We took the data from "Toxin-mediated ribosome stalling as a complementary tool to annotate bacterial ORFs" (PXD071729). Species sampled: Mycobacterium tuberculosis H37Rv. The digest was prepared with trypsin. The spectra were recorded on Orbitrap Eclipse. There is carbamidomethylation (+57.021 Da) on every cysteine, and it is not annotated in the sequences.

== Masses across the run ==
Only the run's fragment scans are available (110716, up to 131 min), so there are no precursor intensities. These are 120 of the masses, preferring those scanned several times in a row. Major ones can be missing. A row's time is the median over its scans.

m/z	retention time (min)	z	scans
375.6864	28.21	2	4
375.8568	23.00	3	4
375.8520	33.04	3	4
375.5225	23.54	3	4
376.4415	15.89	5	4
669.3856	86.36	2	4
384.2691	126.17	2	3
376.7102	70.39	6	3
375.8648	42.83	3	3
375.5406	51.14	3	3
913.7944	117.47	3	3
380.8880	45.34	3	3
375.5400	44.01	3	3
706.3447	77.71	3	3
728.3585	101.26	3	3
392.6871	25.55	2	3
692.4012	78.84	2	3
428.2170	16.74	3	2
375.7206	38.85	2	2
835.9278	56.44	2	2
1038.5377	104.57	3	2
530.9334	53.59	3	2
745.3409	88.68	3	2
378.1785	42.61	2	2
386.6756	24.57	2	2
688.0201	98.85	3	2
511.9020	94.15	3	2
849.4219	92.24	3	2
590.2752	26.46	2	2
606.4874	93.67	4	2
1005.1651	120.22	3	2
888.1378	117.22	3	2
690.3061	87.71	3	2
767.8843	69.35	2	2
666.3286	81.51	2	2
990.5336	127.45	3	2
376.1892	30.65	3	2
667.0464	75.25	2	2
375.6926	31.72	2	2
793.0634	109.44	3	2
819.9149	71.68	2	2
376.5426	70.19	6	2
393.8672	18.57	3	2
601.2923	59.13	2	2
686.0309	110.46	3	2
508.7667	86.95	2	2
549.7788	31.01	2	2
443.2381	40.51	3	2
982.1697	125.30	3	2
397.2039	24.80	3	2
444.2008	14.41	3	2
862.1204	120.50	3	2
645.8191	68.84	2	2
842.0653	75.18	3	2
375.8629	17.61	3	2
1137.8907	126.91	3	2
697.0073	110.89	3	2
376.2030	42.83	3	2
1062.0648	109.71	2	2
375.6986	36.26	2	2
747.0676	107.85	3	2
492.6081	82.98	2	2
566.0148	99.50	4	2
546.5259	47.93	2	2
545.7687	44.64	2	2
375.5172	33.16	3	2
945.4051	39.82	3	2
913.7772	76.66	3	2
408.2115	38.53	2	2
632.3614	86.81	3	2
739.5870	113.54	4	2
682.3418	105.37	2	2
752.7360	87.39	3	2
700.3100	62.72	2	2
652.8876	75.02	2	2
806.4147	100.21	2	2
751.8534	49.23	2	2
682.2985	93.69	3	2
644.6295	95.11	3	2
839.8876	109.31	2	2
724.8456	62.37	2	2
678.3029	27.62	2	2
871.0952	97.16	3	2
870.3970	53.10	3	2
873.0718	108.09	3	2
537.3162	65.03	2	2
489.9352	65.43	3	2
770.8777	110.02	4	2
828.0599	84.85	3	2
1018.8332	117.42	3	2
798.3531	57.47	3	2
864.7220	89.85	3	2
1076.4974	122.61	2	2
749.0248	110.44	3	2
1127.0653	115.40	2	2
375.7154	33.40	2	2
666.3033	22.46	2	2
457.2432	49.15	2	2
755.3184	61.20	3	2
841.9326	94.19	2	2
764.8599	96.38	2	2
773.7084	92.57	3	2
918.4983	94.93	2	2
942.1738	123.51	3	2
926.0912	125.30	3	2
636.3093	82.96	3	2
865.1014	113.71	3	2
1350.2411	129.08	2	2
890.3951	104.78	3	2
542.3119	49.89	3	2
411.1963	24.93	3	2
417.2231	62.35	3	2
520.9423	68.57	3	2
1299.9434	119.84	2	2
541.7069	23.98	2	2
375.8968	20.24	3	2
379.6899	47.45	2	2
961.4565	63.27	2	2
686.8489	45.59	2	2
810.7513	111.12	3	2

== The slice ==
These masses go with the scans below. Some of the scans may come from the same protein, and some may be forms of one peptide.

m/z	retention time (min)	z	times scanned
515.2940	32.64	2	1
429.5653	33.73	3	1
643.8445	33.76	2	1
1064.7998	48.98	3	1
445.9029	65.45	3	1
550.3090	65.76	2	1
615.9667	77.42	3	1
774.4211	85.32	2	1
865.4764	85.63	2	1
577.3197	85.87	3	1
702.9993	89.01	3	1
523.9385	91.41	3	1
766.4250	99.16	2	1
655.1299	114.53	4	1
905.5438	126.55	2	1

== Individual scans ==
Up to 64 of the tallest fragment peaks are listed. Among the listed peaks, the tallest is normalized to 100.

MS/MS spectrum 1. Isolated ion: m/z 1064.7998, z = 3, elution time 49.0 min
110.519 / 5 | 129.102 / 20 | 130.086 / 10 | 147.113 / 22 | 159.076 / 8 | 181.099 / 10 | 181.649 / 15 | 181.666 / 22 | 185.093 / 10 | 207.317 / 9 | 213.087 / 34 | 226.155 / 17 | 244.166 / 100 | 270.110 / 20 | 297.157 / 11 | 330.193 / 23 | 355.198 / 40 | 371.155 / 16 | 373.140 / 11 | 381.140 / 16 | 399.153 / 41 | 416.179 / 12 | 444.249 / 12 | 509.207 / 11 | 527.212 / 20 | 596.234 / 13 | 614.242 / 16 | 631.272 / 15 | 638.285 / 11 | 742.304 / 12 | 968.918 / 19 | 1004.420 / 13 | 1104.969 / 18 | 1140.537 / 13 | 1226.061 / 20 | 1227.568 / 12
Annotated peaks:
  129.102 y1-H2O
  130.086 y1-NH3
  147.113 y1
  185.093 a2
  213.087 b2
  226.155 y2-H2O
  244.166 y2
  270.110 b3
  297.157 PAQ internal
  355.198 y3-H2O
  371.155 a4
  373.140 QED internal
  381.140 b4-H2O
  399.153 b4
  444.249 y4
  509.207 b5-H2O
  527.212 b5
  596.234 b6-H2O
  614.242 b6
  638.285 PPAQED internal
  742.304 b7
  1140.537 y12
  1226.061 y24++
Candidate: PDGEQSQPPAQEDAEDDSRPDAAEAAAAEPK - 90%
Protein: Probable conserved membrane protein (Rv0199, O53650)

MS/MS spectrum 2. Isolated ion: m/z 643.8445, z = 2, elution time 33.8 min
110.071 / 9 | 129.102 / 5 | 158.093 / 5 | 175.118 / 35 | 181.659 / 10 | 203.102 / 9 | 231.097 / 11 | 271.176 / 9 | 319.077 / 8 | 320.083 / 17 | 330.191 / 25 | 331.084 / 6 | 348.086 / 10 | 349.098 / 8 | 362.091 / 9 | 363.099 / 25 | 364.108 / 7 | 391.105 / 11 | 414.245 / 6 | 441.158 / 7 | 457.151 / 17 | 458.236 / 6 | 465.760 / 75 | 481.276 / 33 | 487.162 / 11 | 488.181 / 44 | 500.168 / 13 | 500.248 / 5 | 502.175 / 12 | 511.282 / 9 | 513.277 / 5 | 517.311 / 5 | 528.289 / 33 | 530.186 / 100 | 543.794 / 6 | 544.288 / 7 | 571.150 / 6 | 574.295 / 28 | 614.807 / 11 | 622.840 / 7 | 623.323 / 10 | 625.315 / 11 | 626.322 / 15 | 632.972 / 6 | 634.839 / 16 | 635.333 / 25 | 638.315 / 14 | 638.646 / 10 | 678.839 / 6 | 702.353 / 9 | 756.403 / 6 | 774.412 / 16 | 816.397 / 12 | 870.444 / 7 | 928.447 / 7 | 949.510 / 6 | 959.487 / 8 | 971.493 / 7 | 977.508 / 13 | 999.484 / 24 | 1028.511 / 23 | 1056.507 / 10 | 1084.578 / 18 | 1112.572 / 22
Annotated peaks:
  158.093 y1-NH3
  175.118 y1
  271.176 y2-NH3
  465.760 y8++
  500.248 b10++
  513.277 b5
  517.311 y5
  634.839 prec-H2O++
  635.333 prec-NH3++
  756.403 y7-H2O
  774.412 y7
  928.447 b9
  971.493 a10
  999.484 b10
  1028.511 y9-NH3
  1084.578 a11
  1112.572 b11
Candidate: GAIDREQSAAIR - 99%
Protein: Nucleoid-associated protein Lsr2 (lsr2, P9WIP7)

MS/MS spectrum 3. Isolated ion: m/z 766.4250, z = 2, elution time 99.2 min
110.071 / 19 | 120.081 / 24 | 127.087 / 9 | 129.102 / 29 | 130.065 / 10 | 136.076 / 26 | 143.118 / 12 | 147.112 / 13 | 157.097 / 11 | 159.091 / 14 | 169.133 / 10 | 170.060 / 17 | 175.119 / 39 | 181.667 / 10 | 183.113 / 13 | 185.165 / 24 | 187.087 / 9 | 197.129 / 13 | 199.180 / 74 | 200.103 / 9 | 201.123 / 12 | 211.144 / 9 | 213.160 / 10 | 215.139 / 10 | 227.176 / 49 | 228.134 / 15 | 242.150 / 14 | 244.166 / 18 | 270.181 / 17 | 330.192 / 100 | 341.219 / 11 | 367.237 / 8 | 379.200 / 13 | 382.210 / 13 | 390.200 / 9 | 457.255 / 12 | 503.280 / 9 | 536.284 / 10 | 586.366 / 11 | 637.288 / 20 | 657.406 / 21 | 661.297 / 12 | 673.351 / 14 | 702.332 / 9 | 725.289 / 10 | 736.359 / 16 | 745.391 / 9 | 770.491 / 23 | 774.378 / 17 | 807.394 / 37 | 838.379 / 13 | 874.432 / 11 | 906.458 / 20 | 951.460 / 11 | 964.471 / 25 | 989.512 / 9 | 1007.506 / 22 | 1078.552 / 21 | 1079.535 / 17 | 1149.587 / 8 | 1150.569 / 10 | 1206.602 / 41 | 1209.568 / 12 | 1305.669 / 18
Annotated peaks:
  129.102 y1-H2O
  147.112 y1
  199.180 a2
  200.103 GAA internal
  227.176 b2
  228.134 VGA internal
  270.181 LVG internal
  341.219 LVGA internal
  379.200 y3
  637.288 y5
  736.359 y6
  807.394 y7
  906.458 y8
  989.512 y9-H2O
  1007.506 y9
  1078.552 y10
  1149.587 y11
  1206.602 y12
  1305.669 y13
Candidate: LLVGAATVAVEETMK - 99%
Protein: Uncharacterized protein Rv1109c (Rv1109c, P9WM59)

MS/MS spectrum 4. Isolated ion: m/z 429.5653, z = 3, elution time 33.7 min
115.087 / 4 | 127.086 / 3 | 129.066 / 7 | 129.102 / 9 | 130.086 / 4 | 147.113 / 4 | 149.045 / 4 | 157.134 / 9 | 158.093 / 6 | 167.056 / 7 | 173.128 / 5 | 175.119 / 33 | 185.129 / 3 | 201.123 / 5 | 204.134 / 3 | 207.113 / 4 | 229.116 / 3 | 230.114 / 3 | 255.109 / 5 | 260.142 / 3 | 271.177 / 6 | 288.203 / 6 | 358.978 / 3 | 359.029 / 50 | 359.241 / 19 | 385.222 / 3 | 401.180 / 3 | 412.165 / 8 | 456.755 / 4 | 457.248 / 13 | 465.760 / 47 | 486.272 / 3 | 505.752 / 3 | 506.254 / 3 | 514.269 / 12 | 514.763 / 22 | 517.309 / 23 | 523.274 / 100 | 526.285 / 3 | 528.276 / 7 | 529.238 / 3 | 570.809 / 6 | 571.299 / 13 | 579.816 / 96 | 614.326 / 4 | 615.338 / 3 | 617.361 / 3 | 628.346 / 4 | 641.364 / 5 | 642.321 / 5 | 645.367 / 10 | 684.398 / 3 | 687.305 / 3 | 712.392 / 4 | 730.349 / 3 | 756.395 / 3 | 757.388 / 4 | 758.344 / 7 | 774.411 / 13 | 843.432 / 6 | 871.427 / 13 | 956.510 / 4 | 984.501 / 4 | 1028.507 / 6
Same neutral mass as scan 2, in a different charge state and at about the same time. Recurring here: that scan's y1, y5, y7 and y8++.
Annotated peaks:
  129.066 b2
  157.134 AI-CO internal
  158.093 y1-NH3
  175.119 y1
  185.129 AI internal
  201.123 ID-CO internal
  229.116 ID internal
  230.114 SAA internal
  271.177 y2-NH3
  288.203 y2
  359.241 y3
  385.222 IDR internal
  401.180 DRE internal
  456.755 y8-H2O++
  457.248 y8-NH3++
  465.760 y8++
  514.269 y9-H2O++
  514.763 y9-NH3++
  517.309 y5
  523.274 y9++
  529.238 DREQ internal
  570.809 y10-H2O++
  571.299 y10-NH3++
  579.816 y10++
  614.326 a6
  615.338 y11++
  628.346 y6-NH3
  642.321 b6
  645.367 y6
  756.395 y7-H2O
  757.388 y7-NH3
  774.411 y7
  1028.507 y9-NH3
Candidate: GAIDREQSAAIR - 99%
Protein: Nucleoid-associated protein Lsr2 (lsr2, P9WIP7)

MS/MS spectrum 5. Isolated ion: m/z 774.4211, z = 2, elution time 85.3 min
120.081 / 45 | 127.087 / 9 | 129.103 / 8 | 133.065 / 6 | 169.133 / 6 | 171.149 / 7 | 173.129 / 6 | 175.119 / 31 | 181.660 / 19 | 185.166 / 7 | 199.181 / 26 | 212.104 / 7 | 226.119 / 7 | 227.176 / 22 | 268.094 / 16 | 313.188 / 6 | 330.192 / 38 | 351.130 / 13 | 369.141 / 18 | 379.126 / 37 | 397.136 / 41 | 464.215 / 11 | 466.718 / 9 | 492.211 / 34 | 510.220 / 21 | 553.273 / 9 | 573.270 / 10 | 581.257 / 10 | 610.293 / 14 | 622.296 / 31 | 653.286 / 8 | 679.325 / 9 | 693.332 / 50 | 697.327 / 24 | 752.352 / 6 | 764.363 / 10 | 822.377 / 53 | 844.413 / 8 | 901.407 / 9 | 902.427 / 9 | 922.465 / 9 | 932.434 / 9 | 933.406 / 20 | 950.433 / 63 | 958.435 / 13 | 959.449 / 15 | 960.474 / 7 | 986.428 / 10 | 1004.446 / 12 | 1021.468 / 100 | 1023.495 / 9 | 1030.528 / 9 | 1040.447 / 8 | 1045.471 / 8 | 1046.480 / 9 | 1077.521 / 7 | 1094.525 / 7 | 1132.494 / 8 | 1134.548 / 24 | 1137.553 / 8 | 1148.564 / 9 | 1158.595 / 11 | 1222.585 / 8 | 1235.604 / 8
Relative to scan 3, the neutral mass is about 15.99 Da heavier. The peaks in common include scan 3's b2. Moved by the same mass: that scan's y5 to 653.286, y6 to 752.352, y8 to 922.465, y9 to 1023.495, y10 to 1094.525.
Annotated peaks:
  129.103 y1-H2O
  199.181 a2
  227.176 b2
  653.286 y5
  752.352 y6
  922.465 y8
  1023.495 y9
  1077.521 y10-NH3
  1094.525 y10
  1148.564 y11-NH3
  1158.595 y12-CH4SO
  1222.585 y12
Candidate: LLVGAATVAVEETM[+15.9949]K - 90%
Protein: Uncharacterized protein Rv1109c (Rv1109c, P9WM59)

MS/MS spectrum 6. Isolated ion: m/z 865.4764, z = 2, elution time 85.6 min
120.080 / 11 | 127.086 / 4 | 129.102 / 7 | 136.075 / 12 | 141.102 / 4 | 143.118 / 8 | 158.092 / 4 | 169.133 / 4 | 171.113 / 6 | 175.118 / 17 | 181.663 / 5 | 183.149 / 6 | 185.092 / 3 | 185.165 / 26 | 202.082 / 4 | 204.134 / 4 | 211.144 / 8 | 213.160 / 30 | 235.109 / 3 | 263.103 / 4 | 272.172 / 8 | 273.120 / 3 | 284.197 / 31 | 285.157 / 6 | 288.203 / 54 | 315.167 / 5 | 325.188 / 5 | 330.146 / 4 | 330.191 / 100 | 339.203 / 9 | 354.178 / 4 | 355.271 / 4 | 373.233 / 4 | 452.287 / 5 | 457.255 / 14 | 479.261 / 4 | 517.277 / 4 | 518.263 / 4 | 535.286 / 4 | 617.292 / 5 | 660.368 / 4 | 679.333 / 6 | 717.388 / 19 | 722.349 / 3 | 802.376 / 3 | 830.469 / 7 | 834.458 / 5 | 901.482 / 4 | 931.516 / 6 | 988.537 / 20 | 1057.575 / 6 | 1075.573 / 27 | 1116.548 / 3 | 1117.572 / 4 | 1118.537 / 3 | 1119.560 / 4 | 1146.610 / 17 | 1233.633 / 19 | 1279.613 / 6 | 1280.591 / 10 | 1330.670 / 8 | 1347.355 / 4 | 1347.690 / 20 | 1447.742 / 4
Annotated peaks:
  143.118 VA-CO internal
  158.092 y1-NH3
  171.113 VA internal
  175.118 y1
  185.165 a2
  202.082 NS internal
  213.160 b2
  273.120 NSA internal
  284.197 b3
  285.157 AVN internal
  288.203 y2
  315.167 GGVT internal
  457.255 y9-H2O++
  660.368 y6
  717.388 y7
  830.469 y8
  931.516 y9
  988.537 y10
  1057.575 y11-H2O
  1075.573 y11
  1146.610 y12
  1233.633 y13
  1330.670 y14-NH3
  1347.690 y14
Candidate: LVAVNSASGTLGGVTDLR - 99%
Protein: Uncharacterized protein Rv3778c (Rv3778c, P9WQ67)

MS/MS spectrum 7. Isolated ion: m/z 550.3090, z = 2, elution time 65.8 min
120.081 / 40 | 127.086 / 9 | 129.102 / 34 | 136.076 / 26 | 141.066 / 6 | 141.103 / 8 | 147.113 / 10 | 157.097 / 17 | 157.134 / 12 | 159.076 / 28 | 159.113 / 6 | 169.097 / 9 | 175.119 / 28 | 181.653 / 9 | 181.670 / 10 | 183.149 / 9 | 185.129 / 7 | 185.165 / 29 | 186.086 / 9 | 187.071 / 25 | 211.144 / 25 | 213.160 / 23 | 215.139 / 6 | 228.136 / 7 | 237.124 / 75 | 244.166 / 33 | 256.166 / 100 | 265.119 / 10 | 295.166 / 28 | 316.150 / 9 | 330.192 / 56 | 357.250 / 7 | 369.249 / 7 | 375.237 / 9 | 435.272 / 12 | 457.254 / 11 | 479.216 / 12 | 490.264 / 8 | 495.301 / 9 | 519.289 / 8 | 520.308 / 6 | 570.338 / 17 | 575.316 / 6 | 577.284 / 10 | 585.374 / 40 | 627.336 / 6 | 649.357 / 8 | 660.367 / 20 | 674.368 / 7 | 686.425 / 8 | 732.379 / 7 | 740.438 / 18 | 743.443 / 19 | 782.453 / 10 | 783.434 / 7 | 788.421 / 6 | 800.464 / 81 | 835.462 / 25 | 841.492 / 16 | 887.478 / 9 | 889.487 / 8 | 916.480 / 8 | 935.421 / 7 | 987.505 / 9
Annotated peaks:
  159.076 a2
  175.119 y1
  187.071 b2
  228.136 LGG internal
  375.237 y3
  585.374 y5
  686.425 y6
  743.443 y7
  782.453 y8-H2O
  783.434 y8-NH3
  800.464 y8
Candidate: DALGGTPLTVR - 99%
Protein: Uncharacterized lipoprotein Rv2585c (Rv2585c, P9WL77) (or a close relative)

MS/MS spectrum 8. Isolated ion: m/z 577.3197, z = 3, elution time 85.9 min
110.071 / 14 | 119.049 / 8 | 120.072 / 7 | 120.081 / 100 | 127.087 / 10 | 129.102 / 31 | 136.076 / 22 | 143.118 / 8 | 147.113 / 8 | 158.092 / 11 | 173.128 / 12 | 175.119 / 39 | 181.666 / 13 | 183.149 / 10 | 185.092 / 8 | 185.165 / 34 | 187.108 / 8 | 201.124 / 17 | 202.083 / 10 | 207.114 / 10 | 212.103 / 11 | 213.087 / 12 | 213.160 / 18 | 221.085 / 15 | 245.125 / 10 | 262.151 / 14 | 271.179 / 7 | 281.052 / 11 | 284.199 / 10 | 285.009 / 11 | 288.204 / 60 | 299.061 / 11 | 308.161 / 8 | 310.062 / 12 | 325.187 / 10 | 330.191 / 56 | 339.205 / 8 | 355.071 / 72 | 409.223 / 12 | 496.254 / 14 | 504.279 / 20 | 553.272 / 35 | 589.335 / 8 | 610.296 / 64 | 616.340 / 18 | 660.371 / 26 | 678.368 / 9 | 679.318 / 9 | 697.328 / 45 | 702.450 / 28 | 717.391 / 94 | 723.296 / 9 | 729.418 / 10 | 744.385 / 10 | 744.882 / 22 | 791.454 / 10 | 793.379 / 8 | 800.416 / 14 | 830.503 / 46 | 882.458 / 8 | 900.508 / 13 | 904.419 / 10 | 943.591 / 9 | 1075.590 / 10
The same neutral mass as scan 6, in a different charge state and at about the same time. Recurring here: scan 6's b2, b3, y1, y2, y6, y7 and y11.
Annotated peaks:
  158.092 y1-NH3
  175.119 y1
  185.165 a2
  213.160 b2
  271.179 y2-NH3
  284.199 b3
  288.204 y2
  504.279 y4
  660.371 y6
  717.391 y7
  800.416 y17-NH3++
  1075.590 y11
Candidate: LVAVNSASGTLGGVTDLR - 90%
Protein: Uncharacterized protein Rv3778c (Rv3778c, P9WQ67)

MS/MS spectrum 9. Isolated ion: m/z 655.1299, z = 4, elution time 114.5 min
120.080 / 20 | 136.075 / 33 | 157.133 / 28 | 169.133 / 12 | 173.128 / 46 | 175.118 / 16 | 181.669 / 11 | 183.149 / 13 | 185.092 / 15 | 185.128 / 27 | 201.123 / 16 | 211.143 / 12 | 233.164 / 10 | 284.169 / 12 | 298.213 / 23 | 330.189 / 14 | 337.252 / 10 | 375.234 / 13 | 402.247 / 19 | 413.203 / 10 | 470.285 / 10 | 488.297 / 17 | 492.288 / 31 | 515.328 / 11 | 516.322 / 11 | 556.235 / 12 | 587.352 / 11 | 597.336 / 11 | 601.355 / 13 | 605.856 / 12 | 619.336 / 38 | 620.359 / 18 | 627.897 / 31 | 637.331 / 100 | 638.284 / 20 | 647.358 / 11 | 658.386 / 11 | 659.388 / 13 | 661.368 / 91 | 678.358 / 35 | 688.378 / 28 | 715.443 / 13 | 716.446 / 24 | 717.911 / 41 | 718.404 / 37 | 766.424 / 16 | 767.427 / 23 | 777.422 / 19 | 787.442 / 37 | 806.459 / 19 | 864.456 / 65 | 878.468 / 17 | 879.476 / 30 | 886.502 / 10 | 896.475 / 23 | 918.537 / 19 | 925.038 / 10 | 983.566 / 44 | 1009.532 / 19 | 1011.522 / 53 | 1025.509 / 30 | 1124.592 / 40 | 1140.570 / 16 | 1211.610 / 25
Annotated peaks:
  120.080 immonium F
  173.128 a2
  201.123 b2
  284.169 y2
  492.288 y9++
  601.355 y5
  688.378 y6
  787.442 y7
  806.459 y22+++
  886.502 y8
  983.566 y9
Candidate: SLPLVM[+15.9949]LIGRPEAQIPVVSFAVHK - 90%
Protein: Uncharacterized protein Rv3778c (Rv3778c, P9WQ67)
Likely interfering peptide: ALLFSVFEGGLR (2+), giving y1 175.118, b2 185.128, b3 298.213, y4 402.247, y6 678.358, y7 777.422, y8 864.456, y9 1011.522

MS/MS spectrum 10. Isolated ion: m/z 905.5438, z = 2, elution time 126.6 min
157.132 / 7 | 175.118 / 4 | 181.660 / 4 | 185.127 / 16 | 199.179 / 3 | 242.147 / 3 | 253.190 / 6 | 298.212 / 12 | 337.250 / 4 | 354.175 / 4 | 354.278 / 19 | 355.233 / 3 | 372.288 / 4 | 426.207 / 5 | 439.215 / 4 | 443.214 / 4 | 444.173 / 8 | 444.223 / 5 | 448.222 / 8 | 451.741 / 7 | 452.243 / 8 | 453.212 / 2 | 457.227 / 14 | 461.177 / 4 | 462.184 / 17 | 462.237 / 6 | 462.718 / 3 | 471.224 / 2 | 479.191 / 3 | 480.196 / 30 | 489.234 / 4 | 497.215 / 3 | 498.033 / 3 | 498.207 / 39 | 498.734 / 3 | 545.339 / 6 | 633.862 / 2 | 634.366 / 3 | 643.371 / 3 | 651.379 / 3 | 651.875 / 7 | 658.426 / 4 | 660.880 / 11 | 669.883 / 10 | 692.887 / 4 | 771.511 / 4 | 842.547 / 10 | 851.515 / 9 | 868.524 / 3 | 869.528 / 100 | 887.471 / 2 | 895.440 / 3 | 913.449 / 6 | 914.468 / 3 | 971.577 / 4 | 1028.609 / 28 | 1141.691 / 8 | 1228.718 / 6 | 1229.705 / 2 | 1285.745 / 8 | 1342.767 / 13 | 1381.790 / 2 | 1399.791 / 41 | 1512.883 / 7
Annotated peaks:
  157.132 a2
  175.118 y1
  185.127 b2
  298.212 b3
  355.233 AIIG internal
  545.339 y5
  634.366 y13-H2O++
  643.371 y13++
  651.379 b8-H2O
  658.426 y6
  771.511 y7
  842.547 y8
  971.577 y9
  1028.609 y10
  1141.691 y11
  1228.718 y12
  1285.745 y13
  1342.767 y14
  1381.790 y15-H2O
  1399.791 y15
  1512.883 y16
Candidate: IAIIGGGSIGEALLSGLLR - 99%
Protein: Pyrroline-5-carboxylate reductase (proC, P9WHU7)

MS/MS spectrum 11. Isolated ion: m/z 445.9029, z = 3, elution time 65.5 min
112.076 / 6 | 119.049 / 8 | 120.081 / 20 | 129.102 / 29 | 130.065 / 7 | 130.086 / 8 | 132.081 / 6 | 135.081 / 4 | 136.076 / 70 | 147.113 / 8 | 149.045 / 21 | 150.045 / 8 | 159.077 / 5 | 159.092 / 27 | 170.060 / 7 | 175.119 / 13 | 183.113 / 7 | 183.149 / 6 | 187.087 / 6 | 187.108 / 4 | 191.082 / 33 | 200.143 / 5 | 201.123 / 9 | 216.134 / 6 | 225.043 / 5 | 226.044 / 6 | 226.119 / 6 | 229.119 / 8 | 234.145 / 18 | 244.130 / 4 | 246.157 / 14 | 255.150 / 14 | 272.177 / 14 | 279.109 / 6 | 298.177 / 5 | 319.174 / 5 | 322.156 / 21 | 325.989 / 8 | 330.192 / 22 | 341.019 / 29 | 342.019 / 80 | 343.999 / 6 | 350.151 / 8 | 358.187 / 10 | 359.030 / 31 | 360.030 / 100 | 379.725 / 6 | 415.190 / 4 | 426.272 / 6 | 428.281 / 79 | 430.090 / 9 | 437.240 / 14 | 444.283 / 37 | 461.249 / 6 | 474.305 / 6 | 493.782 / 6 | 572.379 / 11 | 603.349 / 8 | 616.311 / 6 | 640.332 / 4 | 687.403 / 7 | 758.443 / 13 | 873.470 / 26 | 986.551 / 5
Annotated peaks:
  129.102 y1-H2O
  130.086 y1-NH3
  136.076 immonium Y
  147.113 y1
  159.092 immonium W
  216.134 y2-H2O
  234.145 y2
  298.177 PIS internal
  322.156 a2
  350.151 b2
  379.725 y7++
  426.272 y4-H2O
  437.240 y8++
  444.283 y4
  493.782 y9++
  572.379 y5
  687.403 y6
  758.443 y7
  873.470 y8
  986.551 y9
Candidate: YWLDADKPISK - 99%
Protein: HTH-type transcriptional activator FasR (fasR, O05858)

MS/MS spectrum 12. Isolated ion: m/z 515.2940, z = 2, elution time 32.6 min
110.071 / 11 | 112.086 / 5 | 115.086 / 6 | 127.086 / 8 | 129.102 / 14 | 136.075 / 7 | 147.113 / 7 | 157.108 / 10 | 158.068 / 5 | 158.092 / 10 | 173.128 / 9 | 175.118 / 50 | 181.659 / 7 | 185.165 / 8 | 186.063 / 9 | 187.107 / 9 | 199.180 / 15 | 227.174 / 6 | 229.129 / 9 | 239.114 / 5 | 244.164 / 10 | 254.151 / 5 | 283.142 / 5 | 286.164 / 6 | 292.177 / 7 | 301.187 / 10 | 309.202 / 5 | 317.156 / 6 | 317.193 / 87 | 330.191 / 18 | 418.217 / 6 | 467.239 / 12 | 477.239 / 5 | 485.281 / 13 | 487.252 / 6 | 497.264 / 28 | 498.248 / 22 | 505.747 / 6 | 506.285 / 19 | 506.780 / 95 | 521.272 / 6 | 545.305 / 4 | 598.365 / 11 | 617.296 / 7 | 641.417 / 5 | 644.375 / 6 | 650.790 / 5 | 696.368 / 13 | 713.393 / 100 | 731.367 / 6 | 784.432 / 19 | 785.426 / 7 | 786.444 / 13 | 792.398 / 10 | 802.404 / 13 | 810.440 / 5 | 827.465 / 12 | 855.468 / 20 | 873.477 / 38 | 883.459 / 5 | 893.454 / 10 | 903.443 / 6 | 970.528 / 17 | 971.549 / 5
Annotated peaks:
  112.086 immonium R-NH3
  157.108 y1-H2O
  158.092 y1-NH3
  175.118 y1
  229.129 y2-NH3
  317.193 y3
  485.281 b5
  506.285 prec-H2O++
  506.780 prec-NH3++
  545.305 y5
  598.365 b6
  644.375 y6
  696.368 b7-NH3
  713.393 b7
  784.432 b8
  786.444 y8
  855.468 b9
  873.477 y9
Candidate: RSAAVLDAAR - 99%
Protein: Uncharacterized protein Rv3778c (Rv3778c, P9WQ67)

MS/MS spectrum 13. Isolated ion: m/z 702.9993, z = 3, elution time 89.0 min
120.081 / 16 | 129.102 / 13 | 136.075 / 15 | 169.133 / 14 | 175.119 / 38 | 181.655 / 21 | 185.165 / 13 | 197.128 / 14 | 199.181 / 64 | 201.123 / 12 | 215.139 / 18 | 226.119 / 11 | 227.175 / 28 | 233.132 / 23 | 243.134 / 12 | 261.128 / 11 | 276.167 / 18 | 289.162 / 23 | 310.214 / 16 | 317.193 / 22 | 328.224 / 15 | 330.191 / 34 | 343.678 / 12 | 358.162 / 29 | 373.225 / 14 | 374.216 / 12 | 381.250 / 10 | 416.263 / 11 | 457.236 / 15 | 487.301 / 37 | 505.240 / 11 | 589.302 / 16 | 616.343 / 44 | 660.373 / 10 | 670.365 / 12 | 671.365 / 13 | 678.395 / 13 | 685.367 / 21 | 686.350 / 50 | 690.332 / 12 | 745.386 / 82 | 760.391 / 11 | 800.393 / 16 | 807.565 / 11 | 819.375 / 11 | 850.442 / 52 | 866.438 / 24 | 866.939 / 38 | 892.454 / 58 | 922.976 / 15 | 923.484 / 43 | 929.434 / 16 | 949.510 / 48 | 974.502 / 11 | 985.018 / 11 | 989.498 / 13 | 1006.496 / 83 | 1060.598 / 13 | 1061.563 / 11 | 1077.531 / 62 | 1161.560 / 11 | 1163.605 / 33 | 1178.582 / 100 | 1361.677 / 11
Annotated peaks: nothing assigned
Candidate: unassigned
Several fragments fit a peptide of similar m/z: LLTANFEEAVAAR (2+), giving y1 175.119, b2 227.175, y3 317.193, b3 328.224, y4 416.263, y5 487.301, y6 616.343, b6 660.373, y7 745.386, y8 892.454, b9 989.498, y9 1006.496, y10 1077.531, y11 1178.582

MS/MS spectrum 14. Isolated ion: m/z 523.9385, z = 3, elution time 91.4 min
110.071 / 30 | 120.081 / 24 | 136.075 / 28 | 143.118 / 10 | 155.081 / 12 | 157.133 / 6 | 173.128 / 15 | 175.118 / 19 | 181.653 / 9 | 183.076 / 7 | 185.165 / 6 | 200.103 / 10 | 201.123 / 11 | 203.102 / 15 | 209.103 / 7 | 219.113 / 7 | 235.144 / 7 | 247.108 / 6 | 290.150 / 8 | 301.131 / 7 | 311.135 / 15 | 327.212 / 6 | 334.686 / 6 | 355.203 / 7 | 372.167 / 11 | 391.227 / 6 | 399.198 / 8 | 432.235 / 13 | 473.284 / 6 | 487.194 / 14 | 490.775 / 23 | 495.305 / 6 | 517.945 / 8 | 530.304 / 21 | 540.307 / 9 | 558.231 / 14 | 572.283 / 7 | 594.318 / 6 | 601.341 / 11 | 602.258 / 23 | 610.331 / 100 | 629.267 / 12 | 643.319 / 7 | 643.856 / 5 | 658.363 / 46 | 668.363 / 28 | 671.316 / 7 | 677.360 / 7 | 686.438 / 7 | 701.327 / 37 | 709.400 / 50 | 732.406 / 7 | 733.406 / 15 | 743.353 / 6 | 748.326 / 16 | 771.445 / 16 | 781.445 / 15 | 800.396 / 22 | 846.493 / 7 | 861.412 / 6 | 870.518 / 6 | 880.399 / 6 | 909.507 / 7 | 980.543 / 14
Annotated peaks:
  110.071 immonium H
  136.075 immonium Y
  200.103 y4++
  327.212 b3
  355.203 b7++
  372.167 AYH internal
  399.198 y4
  487.194 DAYH internal
  495.305 b5
  610.331 b6
  709.400 b7
  748.326 y7
  861.412 y8
Candidate: GRIPADVIDAYHAAT - 90%
Protein: Nucleoid-associated protein Lsr2 (lsr2, P9WIP7)
Likely interfering peptide: HSYDVVVIGAGGAGLR (3+), giving y1 175.118, y5 473.284, y6 530.304, y7 601.341, b5 602.258, y8 658.363, b6 701.327, y9 771.445, b7 800.396, y10 870.518

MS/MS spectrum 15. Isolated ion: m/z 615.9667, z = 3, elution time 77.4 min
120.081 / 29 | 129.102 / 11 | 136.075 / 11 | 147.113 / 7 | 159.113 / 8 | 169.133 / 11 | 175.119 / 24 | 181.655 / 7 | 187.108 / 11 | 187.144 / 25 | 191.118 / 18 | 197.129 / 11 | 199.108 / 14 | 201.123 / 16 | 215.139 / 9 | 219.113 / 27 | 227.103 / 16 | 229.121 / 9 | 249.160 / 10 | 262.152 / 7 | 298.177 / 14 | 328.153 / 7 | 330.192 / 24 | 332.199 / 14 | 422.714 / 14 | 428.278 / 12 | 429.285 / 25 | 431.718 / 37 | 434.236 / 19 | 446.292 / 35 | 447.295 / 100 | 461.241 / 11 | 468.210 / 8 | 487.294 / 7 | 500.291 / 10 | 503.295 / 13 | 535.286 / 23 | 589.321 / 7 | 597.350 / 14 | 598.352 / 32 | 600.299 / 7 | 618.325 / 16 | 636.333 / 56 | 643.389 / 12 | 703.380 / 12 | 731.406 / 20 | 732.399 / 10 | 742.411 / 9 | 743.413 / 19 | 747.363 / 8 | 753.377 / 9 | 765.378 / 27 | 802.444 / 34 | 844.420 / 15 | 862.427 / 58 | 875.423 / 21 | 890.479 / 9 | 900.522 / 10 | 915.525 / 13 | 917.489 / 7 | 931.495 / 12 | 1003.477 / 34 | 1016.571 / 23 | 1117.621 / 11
Annotated peaks:
  120.081 immonium F
  136.075 immonium Y
  175.119 y1
  191.118 a2
  219.113 b2
  262.152 y2
  328.153 TPE internal
  332.199 b3
  422.714 y8-H2O++
  431.718 y8++
  434.236 y4
  535.286 y5
  618.325 y6-H2O
  636.333 y6
  747.363 y7-H2O
  765.378 y7
  844.420 y8-H2O
  862.427 y8
Candidate: FALYSVSDTPETTTASR - 99%
Protein: Uncharacterized protein Rv1109c (Rv1109c, P9WM59)
Likely interfering peptide: ITTLALDQSLR (2+), giving b2 215.139, y4 503.295, y6 731.406, y7 802.444, y8 915.525, y9 1016.571, y10 1117.621

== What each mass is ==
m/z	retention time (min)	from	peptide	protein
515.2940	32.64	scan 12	RSAAVLDAAR	Rv3778c
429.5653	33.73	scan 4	GAIDREQSAAIR	lsr2
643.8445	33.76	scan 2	GAIDREQSAAIR	lsr2
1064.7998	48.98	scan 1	PDGEQSQPPAQEDAEDDSRPDAAEAAAAEPK	Probable conserved membrane protein (O53650)
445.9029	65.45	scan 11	YWLDADKPISK	fasR
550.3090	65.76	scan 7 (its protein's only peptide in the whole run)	DALGGTPLTVR	Rv2585c (or a close relative) (rests on one peptide)
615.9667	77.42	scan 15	FALYSVSDTPETTTASR	Rv1109c
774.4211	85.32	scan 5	LLVGAATVAVEETM[+15.9949]K	Rv1109c
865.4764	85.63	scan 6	LVAVNSASGTLGGVTDLR	Rv3778c
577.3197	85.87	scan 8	LVAVNSASGTLGGVTDLR	Rv3778c
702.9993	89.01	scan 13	unlabelled	-
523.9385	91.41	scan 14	GRIPADVIDAYHAAT	lsr2
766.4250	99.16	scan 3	LLVGAATVAVEETMK	Rv1109c
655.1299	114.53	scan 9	SLPLVM[+15.9949]LIGRPEAQIPVVSFAVHK	Rv3778c
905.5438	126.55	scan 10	IAIIGGGSIGEALLSGLLR	proC

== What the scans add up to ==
- Scans 2, 4 and 14: 2 peptides of Nucleoid-associated protein Lsr2 (lsr2, P9WIP7). These scans cover residues 73-84 and 98-112 of its 112 residues.
- Scans 3, 5 and 15: 2 peptides of Uncharacterized protein Rv1109c (Rv1109c, P9WM59). These scans cover residues 10-24 and 113-129 of its 212 residues.
- Scans 6, 8, 9 and 12: 3 peptides of Uncharacterized protein Rv3778c (Rv3778c, P9WQ67). These scans cover residues 58-67, 160-177 and 313-336 of its 398 residues.